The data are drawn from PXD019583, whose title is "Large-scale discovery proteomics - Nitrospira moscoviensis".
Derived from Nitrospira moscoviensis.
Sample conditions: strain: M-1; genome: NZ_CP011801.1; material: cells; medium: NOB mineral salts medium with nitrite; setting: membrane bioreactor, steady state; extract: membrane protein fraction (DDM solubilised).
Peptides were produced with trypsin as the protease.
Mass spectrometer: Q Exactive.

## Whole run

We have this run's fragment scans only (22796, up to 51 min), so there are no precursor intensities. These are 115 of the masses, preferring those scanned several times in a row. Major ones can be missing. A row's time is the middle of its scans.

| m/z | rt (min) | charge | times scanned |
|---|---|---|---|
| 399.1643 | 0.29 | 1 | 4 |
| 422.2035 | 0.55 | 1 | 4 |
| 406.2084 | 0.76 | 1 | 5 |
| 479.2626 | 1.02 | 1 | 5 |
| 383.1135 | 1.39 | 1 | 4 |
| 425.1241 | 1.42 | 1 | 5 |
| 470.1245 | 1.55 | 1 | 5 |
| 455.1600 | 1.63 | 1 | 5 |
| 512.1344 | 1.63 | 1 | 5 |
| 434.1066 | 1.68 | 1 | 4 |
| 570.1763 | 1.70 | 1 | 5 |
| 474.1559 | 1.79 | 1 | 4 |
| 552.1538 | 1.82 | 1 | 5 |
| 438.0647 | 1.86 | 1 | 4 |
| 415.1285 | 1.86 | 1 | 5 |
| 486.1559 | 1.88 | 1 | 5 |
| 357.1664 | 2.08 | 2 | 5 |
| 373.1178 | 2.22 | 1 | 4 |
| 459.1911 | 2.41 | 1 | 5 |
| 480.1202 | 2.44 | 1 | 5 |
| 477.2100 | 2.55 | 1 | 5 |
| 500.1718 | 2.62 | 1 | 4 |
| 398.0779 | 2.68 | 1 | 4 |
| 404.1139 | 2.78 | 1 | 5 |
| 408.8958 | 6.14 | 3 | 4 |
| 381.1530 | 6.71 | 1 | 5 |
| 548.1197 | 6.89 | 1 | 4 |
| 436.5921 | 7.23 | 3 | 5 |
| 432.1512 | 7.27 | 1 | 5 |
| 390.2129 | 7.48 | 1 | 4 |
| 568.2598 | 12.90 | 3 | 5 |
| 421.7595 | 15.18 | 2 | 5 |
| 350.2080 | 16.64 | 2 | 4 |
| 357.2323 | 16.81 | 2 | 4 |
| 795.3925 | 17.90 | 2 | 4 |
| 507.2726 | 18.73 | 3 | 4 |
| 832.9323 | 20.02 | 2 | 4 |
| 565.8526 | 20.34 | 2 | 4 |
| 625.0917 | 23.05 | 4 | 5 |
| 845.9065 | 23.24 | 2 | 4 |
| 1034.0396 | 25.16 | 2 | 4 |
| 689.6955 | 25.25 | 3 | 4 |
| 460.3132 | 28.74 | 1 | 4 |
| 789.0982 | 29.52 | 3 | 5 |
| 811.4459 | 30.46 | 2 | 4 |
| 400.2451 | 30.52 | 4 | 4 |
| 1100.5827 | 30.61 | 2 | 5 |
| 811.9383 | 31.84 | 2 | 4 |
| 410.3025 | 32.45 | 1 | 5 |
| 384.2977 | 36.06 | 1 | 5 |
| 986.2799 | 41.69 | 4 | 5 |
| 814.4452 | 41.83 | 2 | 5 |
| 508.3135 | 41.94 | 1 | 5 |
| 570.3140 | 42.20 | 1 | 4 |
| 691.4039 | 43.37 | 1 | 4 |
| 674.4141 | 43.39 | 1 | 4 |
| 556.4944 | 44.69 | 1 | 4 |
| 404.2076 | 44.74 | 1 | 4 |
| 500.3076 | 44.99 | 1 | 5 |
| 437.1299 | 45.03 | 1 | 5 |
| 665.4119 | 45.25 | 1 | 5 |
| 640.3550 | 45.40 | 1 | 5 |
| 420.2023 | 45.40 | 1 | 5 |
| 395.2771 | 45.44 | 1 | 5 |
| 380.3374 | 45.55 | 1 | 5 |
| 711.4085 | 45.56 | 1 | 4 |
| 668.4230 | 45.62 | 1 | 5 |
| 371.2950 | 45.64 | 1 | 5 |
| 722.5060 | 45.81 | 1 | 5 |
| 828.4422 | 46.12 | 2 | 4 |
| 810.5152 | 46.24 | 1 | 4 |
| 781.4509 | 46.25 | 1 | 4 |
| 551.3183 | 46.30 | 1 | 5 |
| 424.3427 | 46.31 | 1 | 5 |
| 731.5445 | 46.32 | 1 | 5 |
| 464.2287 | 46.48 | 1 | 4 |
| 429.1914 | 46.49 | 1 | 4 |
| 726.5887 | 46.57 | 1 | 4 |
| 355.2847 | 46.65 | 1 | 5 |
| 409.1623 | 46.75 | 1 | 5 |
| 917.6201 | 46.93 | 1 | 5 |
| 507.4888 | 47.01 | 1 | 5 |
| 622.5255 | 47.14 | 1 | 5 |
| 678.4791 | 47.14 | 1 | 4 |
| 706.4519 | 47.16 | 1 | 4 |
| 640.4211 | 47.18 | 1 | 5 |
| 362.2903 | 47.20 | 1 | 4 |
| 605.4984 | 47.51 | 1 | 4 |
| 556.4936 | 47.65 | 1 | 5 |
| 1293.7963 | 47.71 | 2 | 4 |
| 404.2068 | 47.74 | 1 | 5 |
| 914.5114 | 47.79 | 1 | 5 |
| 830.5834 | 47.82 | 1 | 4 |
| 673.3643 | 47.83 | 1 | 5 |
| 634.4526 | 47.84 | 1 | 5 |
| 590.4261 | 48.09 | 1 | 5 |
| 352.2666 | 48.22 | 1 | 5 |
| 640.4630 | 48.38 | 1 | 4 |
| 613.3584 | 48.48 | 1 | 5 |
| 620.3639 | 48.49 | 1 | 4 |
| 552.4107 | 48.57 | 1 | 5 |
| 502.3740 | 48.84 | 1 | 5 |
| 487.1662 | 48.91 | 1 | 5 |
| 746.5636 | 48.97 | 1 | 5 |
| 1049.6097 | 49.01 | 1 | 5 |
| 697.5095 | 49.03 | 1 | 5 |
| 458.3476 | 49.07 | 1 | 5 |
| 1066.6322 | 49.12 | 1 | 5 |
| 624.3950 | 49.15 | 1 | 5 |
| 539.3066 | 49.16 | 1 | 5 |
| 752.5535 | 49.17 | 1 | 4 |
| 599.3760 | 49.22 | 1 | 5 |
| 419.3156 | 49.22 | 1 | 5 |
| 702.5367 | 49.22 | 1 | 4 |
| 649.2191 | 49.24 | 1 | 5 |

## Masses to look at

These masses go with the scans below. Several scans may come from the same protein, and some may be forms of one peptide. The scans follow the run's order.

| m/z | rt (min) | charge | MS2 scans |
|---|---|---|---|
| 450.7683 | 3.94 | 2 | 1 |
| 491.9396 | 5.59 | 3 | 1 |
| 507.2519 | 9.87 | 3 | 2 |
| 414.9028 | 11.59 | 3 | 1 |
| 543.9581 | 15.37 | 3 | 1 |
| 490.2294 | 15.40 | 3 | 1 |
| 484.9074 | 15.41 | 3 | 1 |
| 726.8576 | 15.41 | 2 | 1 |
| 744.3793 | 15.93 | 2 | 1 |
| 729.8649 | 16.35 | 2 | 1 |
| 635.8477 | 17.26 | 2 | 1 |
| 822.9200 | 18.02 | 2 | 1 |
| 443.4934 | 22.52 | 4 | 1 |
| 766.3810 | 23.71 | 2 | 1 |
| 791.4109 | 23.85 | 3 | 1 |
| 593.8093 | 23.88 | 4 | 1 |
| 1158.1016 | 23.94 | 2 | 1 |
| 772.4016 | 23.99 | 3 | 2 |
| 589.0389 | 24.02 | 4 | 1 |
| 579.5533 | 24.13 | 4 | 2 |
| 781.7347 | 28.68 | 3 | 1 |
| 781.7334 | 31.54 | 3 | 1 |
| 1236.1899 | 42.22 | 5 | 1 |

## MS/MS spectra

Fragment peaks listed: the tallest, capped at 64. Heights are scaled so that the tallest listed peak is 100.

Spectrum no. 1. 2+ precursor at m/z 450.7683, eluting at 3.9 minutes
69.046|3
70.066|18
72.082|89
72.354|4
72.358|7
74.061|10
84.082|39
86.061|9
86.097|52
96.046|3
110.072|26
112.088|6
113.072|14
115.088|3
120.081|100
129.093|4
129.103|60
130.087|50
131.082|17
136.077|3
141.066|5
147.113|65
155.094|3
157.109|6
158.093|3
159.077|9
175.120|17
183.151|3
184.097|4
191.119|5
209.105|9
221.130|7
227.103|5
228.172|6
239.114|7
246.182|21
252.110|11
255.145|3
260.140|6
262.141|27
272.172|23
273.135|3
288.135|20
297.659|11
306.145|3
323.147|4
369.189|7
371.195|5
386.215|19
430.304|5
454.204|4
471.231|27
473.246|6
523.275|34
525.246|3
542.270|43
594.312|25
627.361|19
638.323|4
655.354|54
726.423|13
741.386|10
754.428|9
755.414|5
Fragment ions: {"y1": 147.113, "y2": 246.182, "y4": 430.304, "b4": 471.231, "b5": 542.270, "b6": 655.354, "b7": 754.428, "y1-H2O": 129.103, "y1-NH3": 130.087, "y2-H2O": 228.172, "y7-H2O": 726.423, "b4-NH3": 454.204, "b5-NH3": 525.246, "b6-NH3": 638.323, "a6": 627.361, "internal ADAL": 371.195, "immonium V": 72.082, "immonium K-NH3": 84.082, "immonium L/I": 86.097, "immonium R-NH3": 112.088}
Rank 1: RQADALVK, probability 0.95
Source protein: OmpA-like domain-containing protein (NITMOv2_2507, A0A0K2GD97)

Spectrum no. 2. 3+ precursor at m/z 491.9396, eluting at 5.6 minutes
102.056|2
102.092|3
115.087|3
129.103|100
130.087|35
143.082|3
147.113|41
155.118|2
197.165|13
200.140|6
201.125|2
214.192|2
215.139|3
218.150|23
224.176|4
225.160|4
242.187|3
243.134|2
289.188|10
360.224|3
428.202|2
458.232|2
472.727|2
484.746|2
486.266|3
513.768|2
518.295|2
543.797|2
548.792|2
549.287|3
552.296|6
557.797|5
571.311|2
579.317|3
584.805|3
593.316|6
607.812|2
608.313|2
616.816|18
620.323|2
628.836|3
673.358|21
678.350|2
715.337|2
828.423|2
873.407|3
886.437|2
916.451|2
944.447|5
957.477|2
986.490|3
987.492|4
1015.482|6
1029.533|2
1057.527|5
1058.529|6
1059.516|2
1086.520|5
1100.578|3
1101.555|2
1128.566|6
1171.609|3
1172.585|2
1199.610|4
Fragment ions: {"y1": 147.113, "y2": 218.150, "y3": 289.188, "y4": 360.224, "y6": 518.295, "y11^2": 552.296, "y12^2": 616.816, "y13^2": 673.358, "b2": 242.187, "b10^2": 557.797, "b11^2": 593.316, "b12^2": 628.836, "y1-H2O": 129.103, "y1-NH3": 130.087, "y2-H2O": 200.140, "y2-NH3": 201.125, "y12-H2O^2": 607.812, "b2-H2O": 224.176, "b2-NH3": 225.160, "b9-NH3^2": 513.768, "b10-H2O^2": 548.792, "b10-NH3^2": 549.287, "b11-NH3^2": 584.805, "b12-NH3^2": 620.323, "a2": 214.192, "prec-NH3^3": 486.266, "internal AA-CO": 115.087, "internal AA": 143.082, "internal LE-CO": 215.139, "internal LE": 243.134, "immonium E": 102.056, "y12-H2O^2+i": 608.313}
Rank 1: KLETARQESAAAAK, probability 0.99
Source protein: OmpA-like domain-containing protein (NITMOv2_2507, A0A0K2GD97)

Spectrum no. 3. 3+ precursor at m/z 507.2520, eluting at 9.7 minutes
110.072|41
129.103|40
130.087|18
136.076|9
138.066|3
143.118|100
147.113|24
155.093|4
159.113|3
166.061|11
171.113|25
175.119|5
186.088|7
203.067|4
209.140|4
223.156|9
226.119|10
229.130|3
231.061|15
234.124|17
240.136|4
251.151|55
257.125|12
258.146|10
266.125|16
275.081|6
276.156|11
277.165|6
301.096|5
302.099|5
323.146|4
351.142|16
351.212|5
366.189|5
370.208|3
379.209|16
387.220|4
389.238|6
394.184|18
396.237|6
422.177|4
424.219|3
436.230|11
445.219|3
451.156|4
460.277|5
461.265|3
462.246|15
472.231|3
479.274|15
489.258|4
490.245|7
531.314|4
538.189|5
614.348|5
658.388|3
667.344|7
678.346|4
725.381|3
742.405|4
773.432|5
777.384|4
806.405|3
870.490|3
Fragment ions: {"y1": 147.113, "y2": 276.156, "y3": 389.238, "y4": 460.277, "y5": 531.314, "y6": 678.346, "y7": 806.405, "b2": 171.113, "y1-H2O": 129.103, "y1-NH3": 130.087, "y6-CH4SO": 614.348, "y7-CH4SO": 742.405, "a2": 143.118, "a3": 258.146, "internal DDA": 302.099}
Rank 1: AVDDANKQM[Oxidation]AALEK, probability 0.99
Source protein: OmpA-like domain-containing protein (NITMOv2_2507, A0A0K2GD97)

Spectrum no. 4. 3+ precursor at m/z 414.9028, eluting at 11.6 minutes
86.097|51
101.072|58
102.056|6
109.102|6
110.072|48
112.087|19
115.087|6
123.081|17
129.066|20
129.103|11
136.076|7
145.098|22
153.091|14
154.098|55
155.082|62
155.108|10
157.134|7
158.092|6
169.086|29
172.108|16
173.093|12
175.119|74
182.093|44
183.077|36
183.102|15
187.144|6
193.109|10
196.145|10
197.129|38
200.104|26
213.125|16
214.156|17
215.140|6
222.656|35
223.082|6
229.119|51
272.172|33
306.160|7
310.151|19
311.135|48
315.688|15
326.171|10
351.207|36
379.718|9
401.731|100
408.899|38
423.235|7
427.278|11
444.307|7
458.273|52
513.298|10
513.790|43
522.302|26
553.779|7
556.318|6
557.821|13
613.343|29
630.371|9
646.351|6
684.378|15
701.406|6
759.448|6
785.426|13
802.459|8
Fragment ions: {"y1": 175.119, "y3": 444.307, "y3^2": 222.656, "y5": 630.371, "y5^2": 315.688, "y6": 701.406, "y6^2": 351.207, "y7": 802.459, "y7^2": 401.731, "y8^2": 458.273, "y9^2": 522.302, "y10^2": 557.821, "b2": 200.104, "y1-NH3": 158.092, "y3-NH3": 427.278, "y4-NH3": 556.318, "y6-NH3": 684.378, "y7-NH3": 785.426, "y9-H2O^2": 513.298, "y9-NH3^2": 513.790, "b2-H2O": 182.093, "b2-NH3": 183.077, "b3-H2O": 310.151, "b3-NH3": 311.135, "b4-H2O": 423.235, "a1": 101.072, "a2": 172.108, "prec-H2O^3": 408.899, "internal AG": 129.066, "internal TA-CO": 145.098, "internal TA-H2O": 155.082, "internal TA": 173.093, "internal IT-CO": 187.144, "internal IT-H2O": 197.129, "internal IT": 215.140, "immonium L/I": 86.097, "immonium E": 102.056, "immonium R-NH3": 112.087}
Rank 1: QAQITAGELRR, probability 0.99
Source protein: OmpA-like domain-containing protein (NITMOv2_2507, A0A0K2GD97)

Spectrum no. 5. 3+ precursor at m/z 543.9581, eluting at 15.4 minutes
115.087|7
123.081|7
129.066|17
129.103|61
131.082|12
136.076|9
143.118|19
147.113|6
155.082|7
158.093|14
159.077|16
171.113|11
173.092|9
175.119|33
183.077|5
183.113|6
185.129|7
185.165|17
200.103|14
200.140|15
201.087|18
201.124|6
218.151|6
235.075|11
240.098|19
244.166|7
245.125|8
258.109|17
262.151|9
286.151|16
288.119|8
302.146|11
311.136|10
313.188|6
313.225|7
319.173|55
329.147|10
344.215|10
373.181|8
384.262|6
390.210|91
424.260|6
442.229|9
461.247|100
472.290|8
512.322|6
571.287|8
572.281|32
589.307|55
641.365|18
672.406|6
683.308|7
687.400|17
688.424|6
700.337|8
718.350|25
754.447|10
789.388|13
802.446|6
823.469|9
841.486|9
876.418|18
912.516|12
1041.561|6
Fragment ions: {"y1": 175.119, "y2": 262.151, "y3": 319.173, "y4": 390.210, "y5": 461.247, "y6": 589.307, "y7": 718.350, "y8": 789.388, "y9": 876.418, "b2": 200.140, "b3": 313.225, "b4": 384.262, "b5": 512.322, "b6": 641.365, "b7": 754.447, "b8": 841.486, "b9": 912.516, "b10": 1041.561, "y1-NH3": 158.093, "y2-NH3": 245.125, "y3-NH3": 302.146, "y4-NH3": 373.181, "y6-NH3": 572.281, "y6-H2O^2": 286.151, "y7-H2O": 700.337, "b2-NH3": 183.113, "b8-H2O": 823.469, "internal AG": 129.066, "internal SA-CO": 131.082, "internal SA": 159.077, "internal AE-CO": 173.092, "internal AE-H2O": 183.077, "internal LA": 185.129, "internal AQ": 200.103, "internal AE": 201.087, "internal LS": 201.124, "internal QE-H2O": 240.098, "internal QE": 258.109, "internal SAE": 288.119, "internal AQE-H2O": 311.136, "internal LAQ": 313.188, "internal AQE": 329.147, "internal LAQE": 442.229}
Rank 1: AKLAQELSAEQAAGSR, probability 0.98
Source protein: OmpA-like domain-containing protein (NITMOv2_2507, A0A0K2GD97)

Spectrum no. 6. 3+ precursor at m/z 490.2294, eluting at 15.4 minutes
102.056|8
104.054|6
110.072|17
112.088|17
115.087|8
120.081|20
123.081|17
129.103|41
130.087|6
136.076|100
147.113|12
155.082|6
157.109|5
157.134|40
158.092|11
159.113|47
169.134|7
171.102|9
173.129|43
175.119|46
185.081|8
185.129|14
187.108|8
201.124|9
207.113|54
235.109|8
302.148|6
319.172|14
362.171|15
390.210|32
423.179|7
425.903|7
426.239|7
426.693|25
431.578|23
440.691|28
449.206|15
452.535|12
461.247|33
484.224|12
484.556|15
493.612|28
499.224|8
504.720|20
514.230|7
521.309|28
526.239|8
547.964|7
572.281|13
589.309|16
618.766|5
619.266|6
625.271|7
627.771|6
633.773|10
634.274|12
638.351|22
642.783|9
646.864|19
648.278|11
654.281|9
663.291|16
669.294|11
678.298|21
Compared with scan 5, this peptide measures about 161.19 Da lighter. Shared peaks include that scan's y1, y3, y4, y5 and y6.
Fragment ions: {"y1": 175.119, "y3": 319.172, "y4": 390.210, "y5": 461.247, "y6": 589.309, "y10^2": 514.230, "y12^2": 642.783, "y13^2": 678.298, "y13^3": 452.535, "b2": 185.129, "y1-H2O": 157.109, "y1-NH3": 158.092, "y3-NH3": 302.148, "y6-NH3": 572.281, "y12-H2O^2": 633.773, "y13-H2O^2": 669.294, "a2": 157.134, "prec-H2O^3": 484.224, "prec-NH3^3": 484.556, "immonium E": 102.056, "immonium R-NH3": 112.088, "y12-H2O^2+i": 634.274}
Rank 1: LAQELSAEQAAGSR and a calcium ion in place of two protons (+37.947 Da), position not fixed by the fragments, probability 0.90
Source protein: OmpA-like domain-containing protein (NITMOv2_2507, A0A0K2GD97)

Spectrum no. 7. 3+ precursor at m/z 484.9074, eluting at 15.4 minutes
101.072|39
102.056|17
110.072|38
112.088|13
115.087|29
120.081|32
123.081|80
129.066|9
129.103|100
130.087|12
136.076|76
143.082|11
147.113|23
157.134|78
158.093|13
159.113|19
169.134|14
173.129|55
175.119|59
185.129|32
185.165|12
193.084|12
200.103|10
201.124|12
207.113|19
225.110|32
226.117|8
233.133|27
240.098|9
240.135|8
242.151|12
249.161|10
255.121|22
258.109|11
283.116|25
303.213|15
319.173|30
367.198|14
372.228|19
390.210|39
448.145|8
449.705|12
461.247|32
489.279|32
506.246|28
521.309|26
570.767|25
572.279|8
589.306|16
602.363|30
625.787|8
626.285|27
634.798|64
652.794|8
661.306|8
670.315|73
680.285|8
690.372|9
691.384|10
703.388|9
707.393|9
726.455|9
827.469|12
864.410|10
Relative to scan 6, the neutral mass is about 15.97 Da lighter. Recurring here: that scan's b2, y1, y3, y4, y5 and y6. Shifted by that mass, divided by the ion's charge: that scan's y10^2 to 506.246, y12^2 to 634.798, y13^2 to 670.315.
Fragment ions: {"y1": 175.119, "y3": 319.173, "y4": 390.210, "y5": 461.247, "y6": 589.306, "y9^2": 449.705, "y10^2": 506.246, "y11^2": 570.767, "y12^2": 634.798, "y13^2": 670.315, "b2": 185.129, "b8": 864.410, "y1-NH3": 158.093, "y6-NH3": 572.279, "y12-H2O^2": 625.787, "y12-NH3^2": 626.285, "y13-H2O^2": 661.306, "a2": 157.134, "internal AAG": 200.103, "immonium Q": 101.072, "immonium E": 102.056, "immonium R-NH3": 112.088}
Rank 1: LAQELSAEQAAGSR, carrying a sodium ion in place of a proton (+21.982 Da) at an undetermined site, probability 0.90
Source protein: OmpA-like domain-containing protein (NITMOv2_2507, A0A0K2GD97)

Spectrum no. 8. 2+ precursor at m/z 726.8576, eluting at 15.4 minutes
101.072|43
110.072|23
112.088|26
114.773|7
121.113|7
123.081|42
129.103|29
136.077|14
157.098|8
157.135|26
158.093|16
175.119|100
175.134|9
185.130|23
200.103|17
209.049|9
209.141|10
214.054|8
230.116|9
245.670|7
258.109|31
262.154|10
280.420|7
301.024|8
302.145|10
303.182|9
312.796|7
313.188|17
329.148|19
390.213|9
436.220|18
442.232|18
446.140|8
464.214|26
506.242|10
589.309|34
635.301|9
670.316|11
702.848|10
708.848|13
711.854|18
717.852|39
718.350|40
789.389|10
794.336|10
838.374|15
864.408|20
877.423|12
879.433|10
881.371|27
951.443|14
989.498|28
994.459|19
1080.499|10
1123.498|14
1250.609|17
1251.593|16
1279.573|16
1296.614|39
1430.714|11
The same neutral mass as scan 7, in a different charge state and at about the same time. A modification may sit on another residue here, which would move the fragments between the two sites. Recurring here: scan 7's b2, b8, y1, y4, y6 and y13^2.
Fragment ions: {"y1": 175.119, "y2": 262.154, "y4": 390.213, "y6": 589.309, "y7": 718.350, "y8": 789.389, "y10": 989.498, "y13^2": 670.316, "b2": 185.130, "b3": 313.188, "b4": 464.214, "b8": 864.408, "y1-NH3": 158.093, "y3-NH3": 302.145, "y11-NH3": 1123.498, "a2": 157.135, "a4": 436.220, "prec-H2O^2": 717.852, "internal AAG": 200.103, "internal AEQ": 329.148, "immonium Q": 101.072, "immonium R-NH3": 112.088}
Rank 1: LAQELSAEQAAGSR with a sodium ion in place of a proton (+21.982 Da); the site is not settled, probability 0.90
Source protein: OmpA-like domain-containing protein (NITMOv2_2507, A0A0K2GD97)

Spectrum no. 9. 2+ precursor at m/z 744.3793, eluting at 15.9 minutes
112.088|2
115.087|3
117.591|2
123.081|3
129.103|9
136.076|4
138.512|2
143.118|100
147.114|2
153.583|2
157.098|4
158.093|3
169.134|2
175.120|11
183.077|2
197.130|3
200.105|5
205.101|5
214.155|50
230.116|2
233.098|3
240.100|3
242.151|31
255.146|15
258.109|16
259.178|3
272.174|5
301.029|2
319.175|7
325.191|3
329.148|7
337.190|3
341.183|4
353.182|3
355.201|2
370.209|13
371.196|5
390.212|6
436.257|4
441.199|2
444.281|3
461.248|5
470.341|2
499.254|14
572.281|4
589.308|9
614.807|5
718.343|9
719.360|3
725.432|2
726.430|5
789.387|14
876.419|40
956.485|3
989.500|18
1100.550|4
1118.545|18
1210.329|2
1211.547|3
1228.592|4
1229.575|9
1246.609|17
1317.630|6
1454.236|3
Against scan 6, this peptide measures about 19.08 Da heavier. Shared peaks include that scan's y1, y3, y4, y5 and y6.
Fragment ions: {"y1": 175.120, "y3": 319.175, "y4": 390.212, "y5": 461.248, "y6": 589.308, "y7": 718.343, "y8": 789.387, "y9": 876.419, "y10": 989.500, "y11": 1118.545, "y12": 1246.609, "y13": 1317.630, "b2": 242.151, "b3": 370.209, "b4": 499.254, "y1-NH3": 158.093, "y6-NH3": 572.281, "y11-H2O": 1100.550, "y12-H2O": 1228.592, "y12-NH3": 1229.575, "y12-H2O^2": 614.807, "b3-NH3": 353.182, "a1": 143.118, "a2": 214.155, "internal AQ": 200.105, "internal QE-CO": 230.116, "internal QE-H2O": 240.100, "internal QE": 258.109, "internal AQE": 329.148, "internal QEL": 371.196, "immonium R-NH3": 112.088}
Rank 1: [Carbamidomethyl]-LAQELSAEQAAGSR, probability 0.85
Source protein: OmpA-like domain-containing protein (NITMOv2_2507, A0A0K2GD97)

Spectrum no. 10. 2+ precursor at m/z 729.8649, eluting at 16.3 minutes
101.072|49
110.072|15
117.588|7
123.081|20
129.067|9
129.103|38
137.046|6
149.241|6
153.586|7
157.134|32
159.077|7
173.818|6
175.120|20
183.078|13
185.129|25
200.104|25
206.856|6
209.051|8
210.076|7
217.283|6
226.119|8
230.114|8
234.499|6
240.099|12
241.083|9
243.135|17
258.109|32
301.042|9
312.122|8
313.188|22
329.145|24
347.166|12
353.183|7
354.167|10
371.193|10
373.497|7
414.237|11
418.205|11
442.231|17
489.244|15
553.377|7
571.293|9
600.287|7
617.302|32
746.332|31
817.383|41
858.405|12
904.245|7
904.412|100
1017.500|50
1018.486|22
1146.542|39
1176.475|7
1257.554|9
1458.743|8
Relative to scan 8, the neutral mass is about 6.01 Da heavier. Shared peaks include that scan's b2, b3 and y1.
Fragment ions: {"y1": 175.120, "y3": 347.166, "y4": 418.205, "y5": 489.244, "y6": 617.302, "y8": 817.383, "y9": 904.412, "y10": 1017.500, "y11": 1146.542, "b2": 185.129, "b3": 313.188, "b4": 442.231, "a2": 157.134, "a4": 414.237, "internal AG": 129.067, "internal SA": 159.077, "internal AQ": 200.104, "internal QE-CO": 230.114, "internal QE-H2O": 240.099, "internal EL": 243.135, "internal QE": 258.109, "internal AQE": 329.145, "internal QEL-H2O": 353.183, "internal QEL": 371.193, "immonium Q": 101.072}
Rank 1: LAQELSAEQAAGS[Formyl]R, probability 0.85
Source protein: OmpA-like domain-containing protein (NITMOv2_2507, A0A0K2GD97)

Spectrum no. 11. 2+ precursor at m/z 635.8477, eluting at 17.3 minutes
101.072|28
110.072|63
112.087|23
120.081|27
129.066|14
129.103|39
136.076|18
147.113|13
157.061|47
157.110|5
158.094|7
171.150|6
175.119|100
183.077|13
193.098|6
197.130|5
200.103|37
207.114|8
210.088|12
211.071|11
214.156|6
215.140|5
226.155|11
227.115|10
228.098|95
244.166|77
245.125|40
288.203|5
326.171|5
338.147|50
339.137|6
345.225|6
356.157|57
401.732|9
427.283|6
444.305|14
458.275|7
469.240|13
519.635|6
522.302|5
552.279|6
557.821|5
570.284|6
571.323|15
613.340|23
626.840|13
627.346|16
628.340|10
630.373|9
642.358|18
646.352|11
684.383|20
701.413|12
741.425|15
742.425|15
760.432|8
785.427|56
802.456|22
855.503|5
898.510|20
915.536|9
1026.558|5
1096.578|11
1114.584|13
Compared with scan 4, this peptide measures about 27.99 Da heavier. Recurring here: that scan's y3, y5, y6, y7, y7^2, y8^2, y9^2 and y10^2. Moved by the same mass: scan 4's b2 to 228.098.
Fragment ions: {"y1": 175.119, "y3": 444.305, "y5": 630.373, "y6": 701.413, "y7": 802.456, "y7^2": 401.732, "y8": 915.536, "y8^2": 458.275, "y9^2": 522.302, "y10^2": 557.821, "b1": 157.061, "b2": 228.098, "b3": 356.157, "b4": 469.240, "b5": 570.284, "b10": 1096.578, "y1-H2O": 157.110, "y1-NH3": 158.094, "y3-NH3": 427.283, "y5-NH3": 613.340, "y6-NH3": 684.383, "y7-NH3": 785.427, "y8-NH3": 898.510, "b2-H2O": 210.088, "b2-NH3": 211.071, "b3-H2O": 338.147, "b5-H2O": 552.279, "a1": 129.066, "a2": 200.103, "prec-H2O^2": 626.840, "internal IT-H2O": 197.130, "internal IT": 215.140, "immonium Q": 101.072, "immonium R-NH3": 112.087, "prec-H2O^2+i": 627.346}
Rank 1: [Formyl]-QAQITAGELRR, probability 0.90
Source protein: OmpA-like domain-containing protein (NITMOv2_2507, A0A0K2GD97)

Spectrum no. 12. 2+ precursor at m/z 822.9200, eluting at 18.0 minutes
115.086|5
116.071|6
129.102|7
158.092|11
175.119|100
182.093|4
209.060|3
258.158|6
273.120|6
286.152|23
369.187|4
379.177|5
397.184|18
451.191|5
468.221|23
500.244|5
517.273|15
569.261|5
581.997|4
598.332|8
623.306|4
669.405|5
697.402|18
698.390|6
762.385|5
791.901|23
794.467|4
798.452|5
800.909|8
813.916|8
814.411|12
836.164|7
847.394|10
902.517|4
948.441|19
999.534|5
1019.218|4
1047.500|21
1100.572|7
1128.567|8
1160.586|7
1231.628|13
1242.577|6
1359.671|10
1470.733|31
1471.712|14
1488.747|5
Fragment ions: {"y1": 175.119, "y4": 517.273, "y7": 847.394, "y8": 948.441, "y9": 1047.500, "y10": 1160.586, "y11": 1231.628, "b2": 286.152, "b5": 598.332, "b6": 697.402, "b7": 798.452, "b9": 999.534, "b10": 1128.567, "b13": 1470.733, "y1-NH3": 158.092, "y2-NH3": 273.120, "y4-NH3": 500.244, "b3-NH3": 397.184, "b4-NH3": 468.221, "a2": 258.158, "a6": 669.405, "a10": 1100.572, "prec-H2O^2": 813.916, "prec-NH3^2": 814.411}
Rank 1: [Formyl]-TRQALVTSNENLDR, probability 0.85
Source protein: OmpA-like domain-containing protein (NITMOv2_2507, A0A0K2GD97)

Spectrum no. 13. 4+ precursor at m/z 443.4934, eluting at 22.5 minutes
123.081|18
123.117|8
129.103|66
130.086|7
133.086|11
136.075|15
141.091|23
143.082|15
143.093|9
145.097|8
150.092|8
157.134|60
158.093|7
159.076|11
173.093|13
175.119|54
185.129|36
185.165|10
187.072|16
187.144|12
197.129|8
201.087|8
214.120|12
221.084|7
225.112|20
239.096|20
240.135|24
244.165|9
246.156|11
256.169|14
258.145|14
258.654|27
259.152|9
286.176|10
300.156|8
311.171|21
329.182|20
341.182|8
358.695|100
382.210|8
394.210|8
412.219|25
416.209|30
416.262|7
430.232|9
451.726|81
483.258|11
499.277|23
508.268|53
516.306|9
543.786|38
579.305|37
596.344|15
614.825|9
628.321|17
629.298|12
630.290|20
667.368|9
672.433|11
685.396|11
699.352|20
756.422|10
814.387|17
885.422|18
Fragment ions: {"y1": 175.119, "y2": 246.156, "y4": 516.306, "y4^2": 258.654, "y6^2": 358.695, "y7^2": 416.209, "y8^2": 451.726, "y9^2": 508.268, "y10^2": 543.786, "y11^2": 579.305, "y12^2": 614.825, "b2": 258.145, "b4": 430.232, "b7": 685.396, "b8": 756.422, "y1-NH3": 158.093, "y4-NH3": 499.277, "y6-NH3": 699.352, "y7-NH3": 814.387, "y8-NH3": 885.422, "b2-H2O": 240.135, "b3-H2O": 341.182, "b4-H2O": 412.219, "b6-H2O": 596.344, "internal AA": 143.082, "internal TA-CO": 145.097, "internal AI-CO": 157.134, "internal AD-CO": 159.076, "internal TA": 173.093, "internal AI": 185.129, "internal AD": 187.072, "internal AE": 201.087, "internal AAA": 214.120, "internal TAI": 286.176, "internal LAD": 300.156}
Rank 1: EKTAIAAALADAENRAR, probability 0.99
Source protein: OmpA-like domain-containing protein (NITMOv2_2507, A0A0K2GD97)

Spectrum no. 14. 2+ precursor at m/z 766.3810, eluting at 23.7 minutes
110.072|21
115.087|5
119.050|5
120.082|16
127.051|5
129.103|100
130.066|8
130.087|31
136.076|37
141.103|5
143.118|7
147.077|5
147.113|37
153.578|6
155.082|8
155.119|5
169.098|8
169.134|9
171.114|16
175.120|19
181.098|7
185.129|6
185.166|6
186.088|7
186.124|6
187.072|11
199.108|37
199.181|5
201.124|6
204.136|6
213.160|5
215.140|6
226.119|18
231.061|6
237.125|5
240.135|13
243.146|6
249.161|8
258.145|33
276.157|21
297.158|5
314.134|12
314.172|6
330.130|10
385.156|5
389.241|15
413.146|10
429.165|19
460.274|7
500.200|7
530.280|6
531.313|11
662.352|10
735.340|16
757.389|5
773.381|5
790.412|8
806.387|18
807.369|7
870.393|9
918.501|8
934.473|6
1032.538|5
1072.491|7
Relative to scan 3, this peptide measures about 12.01 Da heavier. The peaks in common include that scan's y1, y2, y3, y4 and y5.
Fragment ions: {"y1": 147.113, "y2": 276.157, "y3": 389.241, "y4": 460.274, "y5": 531.313, "y6": 662.352, "y7": 790.412, "y8": 918.501, "y9": 1032.538, "b2": 199.108, "b3": 314.134, "b4": 429.165, "b5": 500.200, "b8": 870.393, "b10": 1072.491, "y1-H2O": 129.103, "y1-NH3": 130.087, "y2-H2O": 258.145, "y7-NH3": 773.381, "b2-H2O": 181.098, "a2": 171.114, "internal ALE": 314.172, "internal VDD": 330.130}
Rank 1: [Formyl]-AVDDANKQMAALEK, probability 0.90
Source protein: OmpA-like domain-containing protein (NITMOv2_2507, A0A0K2GD97)

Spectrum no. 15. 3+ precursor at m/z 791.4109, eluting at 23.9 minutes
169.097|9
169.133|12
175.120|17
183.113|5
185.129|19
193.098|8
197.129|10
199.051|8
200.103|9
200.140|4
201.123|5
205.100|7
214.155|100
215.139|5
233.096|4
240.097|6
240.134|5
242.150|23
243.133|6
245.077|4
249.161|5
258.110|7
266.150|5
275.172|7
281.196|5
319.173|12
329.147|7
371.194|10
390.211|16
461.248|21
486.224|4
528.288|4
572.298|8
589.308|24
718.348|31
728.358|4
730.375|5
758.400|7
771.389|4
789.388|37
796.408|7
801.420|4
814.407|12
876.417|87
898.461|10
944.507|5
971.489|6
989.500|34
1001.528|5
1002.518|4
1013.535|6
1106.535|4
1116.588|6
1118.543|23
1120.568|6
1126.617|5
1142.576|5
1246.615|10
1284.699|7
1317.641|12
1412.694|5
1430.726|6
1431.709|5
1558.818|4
Relative to scan 9, the neutral mass is about 884.47 Da heavier. Shared peaks include that scan's y6, y7, y8, y9, y10, y11, y12 and y13. Moved by the same mass: scan 9's b2 to 1126.617 (b10 here).
Fragment ions: {"y1": 175.120, "y3": 319.173, "y4": 390.211, "y5": 461.248, "y6": 589.308, "y7": 718.348, "y8": 789.388, "y9": 876.417, "y10": 989.500, "y11": 1118.543, "y12": 1246.615, "y13": 1317.641, "y14": 1430.726, "y15": 1558.818, "y19^2": 1001.528, "b2": 242.150, "b3": 371.194, "b4": 486.224, "b7": 814.407, "b9^2": 528.288, "b10": 1126.617, "y10-H2O": 971.489, "a2": 214.155, "internal LS-H2O": 183.113, "internal LA": 185.129, "internal AQ": 200.103, "internal KA": 200.140, "internal LS": 201.123, "internal LE-CO": 215.139, "internal QE-H2O": 240.097, "internal LE": 243.133, "internal ED": 245.077, "internal QE": 258.110, "internal AQE": 329.147}
Rank 1: [Carbamidomethyl]-ALEDEKAKLAQELSAEQAAGSR, probability 0.70
Source protein: OmpA-like domain-containing protein (NITMOv2_2507, A0A0K2GD97), if the peptide is right

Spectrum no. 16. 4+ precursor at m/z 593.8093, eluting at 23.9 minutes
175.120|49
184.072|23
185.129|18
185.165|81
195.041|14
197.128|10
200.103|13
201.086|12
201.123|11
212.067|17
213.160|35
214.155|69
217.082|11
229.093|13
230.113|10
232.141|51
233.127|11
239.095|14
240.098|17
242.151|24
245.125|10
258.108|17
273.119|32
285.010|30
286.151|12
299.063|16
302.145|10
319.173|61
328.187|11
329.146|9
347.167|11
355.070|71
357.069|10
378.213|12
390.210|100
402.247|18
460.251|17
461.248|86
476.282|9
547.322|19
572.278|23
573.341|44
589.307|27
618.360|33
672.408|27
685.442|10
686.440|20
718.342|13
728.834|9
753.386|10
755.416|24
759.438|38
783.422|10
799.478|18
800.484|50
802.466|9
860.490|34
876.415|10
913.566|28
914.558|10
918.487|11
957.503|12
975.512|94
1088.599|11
Fragment ions: {"y1": 175.120, "y3": 319.173, "y4": 390.210, "y5": 461.248, "y6": 589.307, "y7": 718.342, "y9": 876.415, "b2": 242.151, "y2-NH3": 245.125, "y3-NH3": 302.145, "y6-NH3": 572.278, "y6-H2O^2": 286.151, "a2": 214.155, "internal AAG": 200.103, "internal AQE": 329.146}
Rank 1: [Carbamidomethyl]-ALEDEKAKLAQELSAEQAAGSR, probability 0.25
Source protein: OmpA-like domain-containing protein (NITMOv2_2507, A0A0K2GD97), if the peptide is right

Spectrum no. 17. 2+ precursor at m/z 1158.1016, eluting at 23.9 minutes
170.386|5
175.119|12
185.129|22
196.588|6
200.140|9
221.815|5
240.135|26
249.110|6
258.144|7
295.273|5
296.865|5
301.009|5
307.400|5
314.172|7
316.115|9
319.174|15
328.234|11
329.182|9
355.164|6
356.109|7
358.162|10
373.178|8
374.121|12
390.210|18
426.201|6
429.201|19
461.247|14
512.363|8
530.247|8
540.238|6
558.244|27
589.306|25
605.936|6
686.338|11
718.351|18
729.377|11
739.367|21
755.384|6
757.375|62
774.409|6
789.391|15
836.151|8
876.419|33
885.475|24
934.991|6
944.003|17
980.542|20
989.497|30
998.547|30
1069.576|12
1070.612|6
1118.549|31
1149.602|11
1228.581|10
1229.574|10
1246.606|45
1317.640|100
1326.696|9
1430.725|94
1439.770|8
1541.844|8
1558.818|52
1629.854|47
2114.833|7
Relative to scan 5, the neutral mass is about 685.34 Da heavier. The peaks in common include scan 5's y1, y3, y4, y5, y6, y7, y8 and y9. Shifted by that mass: that scan's b2 to 885.475 (b8 here), b3 to 998.547 (b9 here), b6 to 1326.696 (b12 here), b7 to 1439.770 (b13 here).
Fragment ions: {"y1": 175.119, "y3": 319.174, "y4": 390.210, "y5": 461.247, "y6": 589.306, "y7": 718.351, "y8": 789.391, "y9": 876.419, "y10": 989.497, "y11": 1118.549, "y12": 1246.606, "y13": 1317.640, "y14": 1430.725, "y15": 1558.818, "y16": 1629.854, "y18^2": 944.003, "b2": 185.129, "b3": 314.172, "b4": 429.201, "b5": 558.244, "b6": 686.338, "b7": 757.375, "b8": 885.475, "b9": 998.547, "b12": 1326.696, "b13": 1439.770, "y4-NH3": 373.178, "y12-H2O": 1228.581, "y12-NH3": 1229.574, "y18-H2O^2": 934.991, "b5-H2O": 540.238, "b7-H2O": 739.367, "b9-H2O": 980.542, "b14-NH3^2": 755.384, "a5": 530.247, "a7": 729.377, "internal KA": 200.140, "internal EK-H2O": 240.135, "internal EK": 258.144, "internal KAK": 328.234, "internal EKA": 329.182, "internal EDE-H2O": 356.109, "internal LED": 358.162, "internal EDE": 374.121}
Rank 1: ALEDEKAKLAQELSAEQAAGSR, probability 0.99
Source protein: OmpA-like domain-containing protein (NITMOv2_2507, A0A0K2GD97)

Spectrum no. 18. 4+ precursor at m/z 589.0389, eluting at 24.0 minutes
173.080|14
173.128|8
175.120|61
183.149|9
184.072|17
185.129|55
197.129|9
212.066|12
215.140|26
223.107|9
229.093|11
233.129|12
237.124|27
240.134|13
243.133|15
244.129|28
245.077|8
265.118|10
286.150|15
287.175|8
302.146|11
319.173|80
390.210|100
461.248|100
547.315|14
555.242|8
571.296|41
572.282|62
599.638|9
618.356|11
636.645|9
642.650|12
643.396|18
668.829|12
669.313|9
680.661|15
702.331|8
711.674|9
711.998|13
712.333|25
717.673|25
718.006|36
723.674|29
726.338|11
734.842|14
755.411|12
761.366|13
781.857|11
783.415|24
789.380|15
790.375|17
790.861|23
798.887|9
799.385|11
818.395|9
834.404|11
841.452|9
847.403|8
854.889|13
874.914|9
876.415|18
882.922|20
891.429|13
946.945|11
Relative to scan 17, the neutral mass is about 37.94 Da heavier. The peaks in common include scan 17's b2, y1, y3, y4, y5, y8 and y9.
Fragment ions: {"y1": 175.120, "y3": 319.173, "y4": 390.210, "y5": 461.248, "y8": 789.380, "y9": 876.415, "y14^2": 734.842, "y15^2": 798.887, "y16^2": 834.404, "y19^3": 680.661, "y20^3": 723.674, "y21^3": 761.366, "b2": 185.129, "b15^2": 818.395, "b16^2": 882.922, "b17^2": 946.945, "y3-NH3": 302.146, "y6-H2O": 571.296, "y6-NH3": 572.282, "y6-H2O^2": 286.150, "y14-NH3^2": 726.338, "y15-NH3^2": 790.375, "b6-NH3": 669.313, "internal LE-CO": 215.140, "internal LE": 243.133, "internal ED": 245.077, "y15^2+i": 799.385}
Rank 1: ALEDEKAKLAQELSAEQAAGSR with a calcium ion in place of two protons (+37.947 Da) (unlocalised), probability 0.90
Source protein: OmpA-like domain-containing protein (NITMOv2_2507, A0A0K2GD97)

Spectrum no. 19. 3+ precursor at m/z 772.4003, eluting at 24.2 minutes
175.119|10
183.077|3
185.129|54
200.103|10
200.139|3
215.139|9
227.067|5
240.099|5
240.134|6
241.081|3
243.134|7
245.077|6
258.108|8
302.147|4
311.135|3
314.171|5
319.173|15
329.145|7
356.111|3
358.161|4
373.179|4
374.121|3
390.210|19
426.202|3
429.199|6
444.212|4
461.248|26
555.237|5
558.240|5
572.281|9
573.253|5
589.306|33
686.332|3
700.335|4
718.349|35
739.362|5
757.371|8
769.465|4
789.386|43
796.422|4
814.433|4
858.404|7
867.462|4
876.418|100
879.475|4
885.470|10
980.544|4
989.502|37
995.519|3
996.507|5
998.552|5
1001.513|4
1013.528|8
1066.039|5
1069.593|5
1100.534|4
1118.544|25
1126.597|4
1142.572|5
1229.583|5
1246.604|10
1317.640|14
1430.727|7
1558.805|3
The same neutral mass as scan 17, in a different charge state and at about the same time. Shared peaks include that scan's y7, y8, y9, y10, y11, y12, y13 and y14.
Fragment ions: {"y1": 175.119, "y3": 319.173, "y4": 390.210, "y5": 461.248, "y6": 589.306, "y7": 718.349, "y8": 789.386, "y9": 876.418, "y10": 989.502, "y11": 1118.544, "y12": 1246.604, "y13": 1317.640, "y14": 1430.727, "y17^2": 879.475, "y19^2": 1001.513, "y20^2": 1066.039, "b2": 185.129, "b3": 314.171, "b4": 429.199, "b5": 558.240, "b6": 686.332, "b7": 757.371, "b8": 885.470, "b9": 998.552, "b10": 1069.593, "y3-NH3": 302.147, "y4-NH3": 373.179, "y6-NH3": 572.281, "y7-H2O": 700.335, "y9-H2O": 858.404, "y11-H2O": 1100.534, "y12-NH3": 1229.583, "b7-H2O": 739.362, "b8-H2O": 867.462, "b9-H2O": 980.544, "internal AQ": 200.103, "internal KA": 200.139, "internal LE-CO": 215.139, "internal ED-H2O": 227.067, "internal QE-H2O": 240.099, "internal LE": 243.134, "internal ED": 245.077, "internal QE": 258.108, "internal AQE-H2O": 311.135, "internal AQE": 329.145, "internal EDE-H2O": 356.111, "internal LED": 358.161, "internal EDE": 374.121, "internal DEKA": 444.212}
Rank 1: ALEDEKAKLAQELSAEQAAGSR, probability 0.99
Source protein: OmpA-like domain-containing protein (NITMOv2_2507, A0A0K2GD97)

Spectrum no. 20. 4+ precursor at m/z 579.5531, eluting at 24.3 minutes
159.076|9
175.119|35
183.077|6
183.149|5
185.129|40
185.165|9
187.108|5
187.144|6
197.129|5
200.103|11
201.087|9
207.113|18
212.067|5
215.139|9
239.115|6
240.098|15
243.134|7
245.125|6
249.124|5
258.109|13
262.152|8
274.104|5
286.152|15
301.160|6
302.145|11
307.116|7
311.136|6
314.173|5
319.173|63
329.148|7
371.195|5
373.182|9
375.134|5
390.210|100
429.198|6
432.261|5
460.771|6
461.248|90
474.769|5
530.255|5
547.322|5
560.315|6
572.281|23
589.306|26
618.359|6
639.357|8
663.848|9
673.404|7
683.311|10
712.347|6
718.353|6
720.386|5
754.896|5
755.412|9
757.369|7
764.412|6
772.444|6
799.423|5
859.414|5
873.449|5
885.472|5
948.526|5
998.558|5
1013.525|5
Same neutral mass as scan 19, in a different charge state and at about the same time. The peaks in common include scan 19's b8, b9, y1, y3, y4, y5, y6 and y7.
Fragment ions: {"y1": 175.119, "y2": 262.152, "y3": 319.173, "y4": 390.210, "y5": 461.248, "y6": 589.306, "y7": 718.353, "b2": 185.129, "b3": 314.173, "b4": 429.198, "b7": 757.369, "b8": 885.472, "b9": 998.558, "b12^2": 663.848, "b13^2": 720.386, "b15^2": 799.423, "y2-NH3": 245.125, "y3-H2O": 301.160, "y3-NH3": 302.145, "y4-NH3": 373.182, "y6-NH3": 572.281, "y6-H2O^2": 286.152, "b14-H2O^2": 754.896, "internal SA": 159.076, "internal AE-H2O": 183.077, "internal AQ": 200.103, "internal AE": 201.087, "internal LE-CO": 215.139, "internal QE-H2O": 240.098, "internal LE": 243.134, "internal QE": 258.109, "internal AQE-H2O": 311.136, "internal AQE": 329.148, "internal QEL": 371.195}
Rank 1: ALEDEKAKLAQELSAEQAAGSR, probability 0.99
Source protein: OmpA-like domain-containing protein (NITMOv2_2507, A0A0K2GD97)

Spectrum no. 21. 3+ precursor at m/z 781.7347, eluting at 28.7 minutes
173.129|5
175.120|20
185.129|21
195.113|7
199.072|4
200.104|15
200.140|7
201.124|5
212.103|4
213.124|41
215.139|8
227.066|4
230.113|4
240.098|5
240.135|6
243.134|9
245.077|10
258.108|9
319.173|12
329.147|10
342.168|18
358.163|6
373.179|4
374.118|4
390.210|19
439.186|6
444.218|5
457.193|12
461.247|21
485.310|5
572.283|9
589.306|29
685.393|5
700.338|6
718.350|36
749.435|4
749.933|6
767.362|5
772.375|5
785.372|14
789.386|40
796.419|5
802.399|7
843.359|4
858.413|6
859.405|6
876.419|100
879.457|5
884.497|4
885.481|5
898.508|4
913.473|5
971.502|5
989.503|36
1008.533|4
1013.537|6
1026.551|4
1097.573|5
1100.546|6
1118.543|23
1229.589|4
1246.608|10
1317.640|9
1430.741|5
Against scan 17, the neutral mass is about 27.99 Da heavier. Recurring here: scan 17's y6, y7, y8, y9, y10, y11, y12 and y13. Moved by the same mass: that scan's b2 to 213.124, b3 to 342.168, b4 to 457.193, b7 to 785.372, b8 to 913.473.
Fragment ions: {"y1": 175.120, "y3": 319.173, "y4": 390.210, "y5": 461.247, "y6": 589.306, "y7": 718.350, "y8": 789.386, "y9": 876.419, "y10": 989.503, "y11": 1118.543, "y12": 1246.608, "y13": 1317.640, "b2": 213.124, "b3": 342.168, "b4": 457.193, "b7": 785.372, "b8": 913.473, "b9": 1026.551, "y4-NH3": 373.179, "y5-NH3": 444.218, "y6-NH3": 572.283, "y7-H2O": 700.338, "y9-H2O": 858.413, "y10-H2O": 971.502, "y11-H2O": 1100.546, "y12-NH3": 1229.589, "b2-H2O": 195.113, "b4-H2O": 439.186, "b7-H2O": 767.362, "b9-H2O": 1008.533, "a2": 185.129, "internal LS-CO": 173.129, "internal AQ": 200.104, "internal KA": 200.140, "internal LS": 201.124, "internal LE-CO": 215.139, "internal ED-H2O": 227.066, "internal QE-CO": 230.113, "internal QE-H2O": 240.098, "internal LE": 243.134, "internal ED": 245.077, "internal QE": 258.108, "internal AQE": 329.147, "internal LED": 358.163, "internal EDE": 374.118}
Rank 1: [Formyl]-ALEDEKAKLAQELSAEQAAGSR, probability 0.90
Source protein: OmpA-like domain-containing protein (NITMOv2_2507, A0A0K2GD97)

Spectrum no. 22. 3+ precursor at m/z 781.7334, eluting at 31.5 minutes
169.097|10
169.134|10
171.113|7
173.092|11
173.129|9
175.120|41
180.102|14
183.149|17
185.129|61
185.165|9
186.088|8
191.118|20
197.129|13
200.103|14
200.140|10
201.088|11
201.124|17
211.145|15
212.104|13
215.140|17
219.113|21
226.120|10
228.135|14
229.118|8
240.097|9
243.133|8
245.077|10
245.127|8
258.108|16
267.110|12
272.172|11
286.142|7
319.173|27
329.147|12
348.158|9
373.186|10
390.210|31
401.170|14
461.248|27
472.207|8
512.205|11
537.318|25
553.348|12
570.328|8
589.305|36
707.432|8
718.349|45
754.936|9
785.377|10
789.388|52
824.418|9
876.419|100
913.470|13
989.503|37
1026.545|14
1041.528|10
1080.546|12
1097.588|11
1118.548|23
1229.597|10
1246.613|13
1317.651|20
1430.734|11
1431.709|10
Fragment ions: {"y1": 175.120, "y3": 319.173, "y4": 390.210, "y5": 461.248, "y6": 589.305, "y7": 718.349, "y8": 789.388, "y9": 876.419, "y10": 989.503, "y11": 1118.548, "y12": 1246.613, "y13": 1317.651, "y14": 1430.734, "b2": 185.129, "b7": 785.377, "b8": 913.470, "b9": 1026.545, "b10": 1097.588, "b20^2": 1041.528, "y2-NH3": 245.127, "y4-NH3": 373.186, "y12-NH3": 1229.597, "b10-NH3": 1080.546, "internal AE-CO": 173.092, "internal LS-CO": 173.129, "internal AQ": 200.103, "internal AK": 200.140, "internal AE": 201.088, "internal LS": 201.124, "internal LE-CO": 215.140, "internal K[Formyl]A": 228.135, "internal QE-H2O": 240.097, "internal LE": 243.133, "internal ED": 245.077, "internal QE": 258.108, "internal EK[Formyl]": 286.142, "internal AQE": 329.147, "internal DEK[Formyl]": 401.170, "internal DEK[Formyl]A": 472.207}
Rank 1: ALEDEK[Formyl]AKLAQELSAEQAAGSR, probability 0.50; or ALEDEKAK[Formyl]LAQELSAEQAAGSR, probability 0.40
The peaks do not settle the modification site.
Source protein: OmpA-like domain-containing protein (NITMOv2_2507, A0A0K2GD97)

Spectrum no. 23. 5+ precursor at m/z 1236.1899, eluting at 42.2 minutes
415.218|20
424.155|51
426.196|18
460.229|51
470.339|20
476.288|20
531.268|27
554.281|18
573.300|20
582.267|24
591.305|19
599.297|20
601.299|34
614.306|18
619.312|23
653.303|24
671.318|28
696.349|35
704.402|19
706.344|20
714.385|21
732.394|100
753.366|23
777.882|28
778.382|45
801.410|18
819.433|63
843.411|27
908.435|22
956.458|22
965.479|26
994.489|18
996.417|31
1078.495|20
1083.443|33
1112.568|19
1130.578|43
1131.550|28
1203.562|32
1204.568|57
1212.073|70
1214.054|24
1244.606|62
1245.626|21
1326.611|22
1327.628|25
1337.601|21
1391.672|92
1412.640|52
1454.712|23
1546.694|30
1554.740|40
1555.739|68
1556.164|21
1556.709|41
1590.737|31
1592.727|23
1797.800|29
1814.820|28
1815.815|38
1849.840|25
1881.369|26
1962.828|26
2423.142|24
Fragment ions: no ion series assigned
Rank 1: no peptide assigned

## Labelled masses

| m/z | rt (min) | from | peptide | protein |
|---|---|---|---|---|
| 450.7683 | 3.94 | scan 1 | RQADALVK | OmpA-like domain-containing protein (A0A0K2GD97) |
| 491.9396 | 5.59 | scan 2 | KLETARQESAAAAK | OmpA-like domain-containing protein (A0A0K2GD97) |
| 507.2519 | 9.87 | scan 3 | AVDDANKQM[Oxidation]AALEK | OmpA-like domain-containing protein (A0A0K2GD97) |
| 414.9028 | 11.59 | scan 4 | QAQITAGELRR | OmpA-like domain-containing protein (A0A0K2GD97) |
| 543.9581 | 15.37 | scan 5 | AKLAQELSAEQAAGSR | OmpA-like domain-containing protein (A0A0K2GD97) |
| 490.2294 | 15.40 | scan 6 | LAQELSAEQAAGSR plus a calcium ion in place of two protons (+37.947 Da), site not determined | OmpA-like domain-containing protein (A0A0K2GD97) |
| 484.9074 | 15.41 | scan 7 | LAQELSAEQAAGSR + a sodium ion in place of a proton (+21.982 Da) (site open) | OmpA-like domain-containing protein (A0A0K2GD97) |
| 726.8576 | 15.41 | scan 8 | LAQELSAEQAAGSR + a sodium ion in place of a proton (+21.982 Da) (site open) | OmpA-like domain-containing protein (A0A0K2GD97) |
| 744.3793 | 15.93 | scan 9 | [Carbamidomethyl]-LAQELSAEQAAGSR | OmpA-like domain-containing protein (A0A0K2GD97) |
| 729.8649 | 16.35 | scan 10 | LAQELSAEQAAGS[Formyl]R | OmpA-like domain-containing protein (A0A0K2GD97) |
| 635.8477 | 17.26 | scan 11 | [Formyl]-QAQITAGELRR | OmpA-like domain-containing protein (A0A0K2GD97) |
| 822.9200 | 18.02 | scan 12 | [Formyl]-TRQALVTSNENLDR | OmpA-like domain-containing protein (A0A0K2GD97) |
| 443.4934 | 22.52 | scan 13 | EKTAIAAALADAENRAR | OmpA-like domain-containing protein (A0A0K2GD97) |
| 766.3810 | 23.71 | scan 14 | [Formyl]-AVDDANKQMAALEK | OmpA-like domain-containing protein (A0A0K2GD97) |
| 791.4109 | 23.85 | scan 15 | [Carbamidomethyl]-ALEDEKAKLAQELSAEQAAGSR (uncertain) | OmpA-like domain-containing protein (A0A0K2GD97), if the peptide is right |
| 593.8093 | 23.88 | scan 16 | [Carbamidomethyl]-ALEDEKAKLAQELSAEQAAGSR (only a guess) | OmpA-like domain-containing protein (A0A0K2GD97), if the peptide is right |
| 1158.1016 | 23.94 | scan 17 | ALEDEKAKLAQELSAEQAAGSR | OmpA-like domain-containing protein (A0A0K2GD97) |
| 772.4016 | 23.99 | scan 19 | ALEDEKAKLAQELSAEQAAGSR | OmpA-like domain-containing protein (A0A0K2GD97) |
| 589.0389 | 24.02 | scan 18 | ALEDEKAKLAQELSAEQAAGSR plus a calcium ion in place of two protons (+37.947 Da), site not determined | OmpA-like domain-containing protein (A0A0K2GD97) |
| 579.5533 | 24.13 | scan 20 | ALEDEKAKLAQELSAEQAAGSR | OmpA-like domain-containing protein (A0A0K2GD97) |
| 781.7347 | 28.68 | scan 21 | [Formyl]-ALEDEKAKLAQELSAEQAAGSR | OmpA-like domain-containing protein (A0A0K2GD97) |
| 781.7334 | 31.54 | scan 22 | ALEDEK[Formyl]AKLAQELSAEQAAGSR (site uncertain) | OmpA-like domain-containing protein (A0A0K2GD97) |
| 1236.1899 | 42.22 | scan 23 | not assigned | - |

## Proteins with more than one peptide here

- Scans 1, 2, 3, 4, 5, 6, 7, 8, 9, 10, 11, 12, 13, 14, 17, 18, 19, 20, 21 and 22: 9 peptides of OmpA-like domain-containing protein (NITMOv2_2507, A0A0K2GD97). These scans cover residues 48-91, 112-122 and 137-181 of its 513 residues. Scans 15 and 16 may belong here too.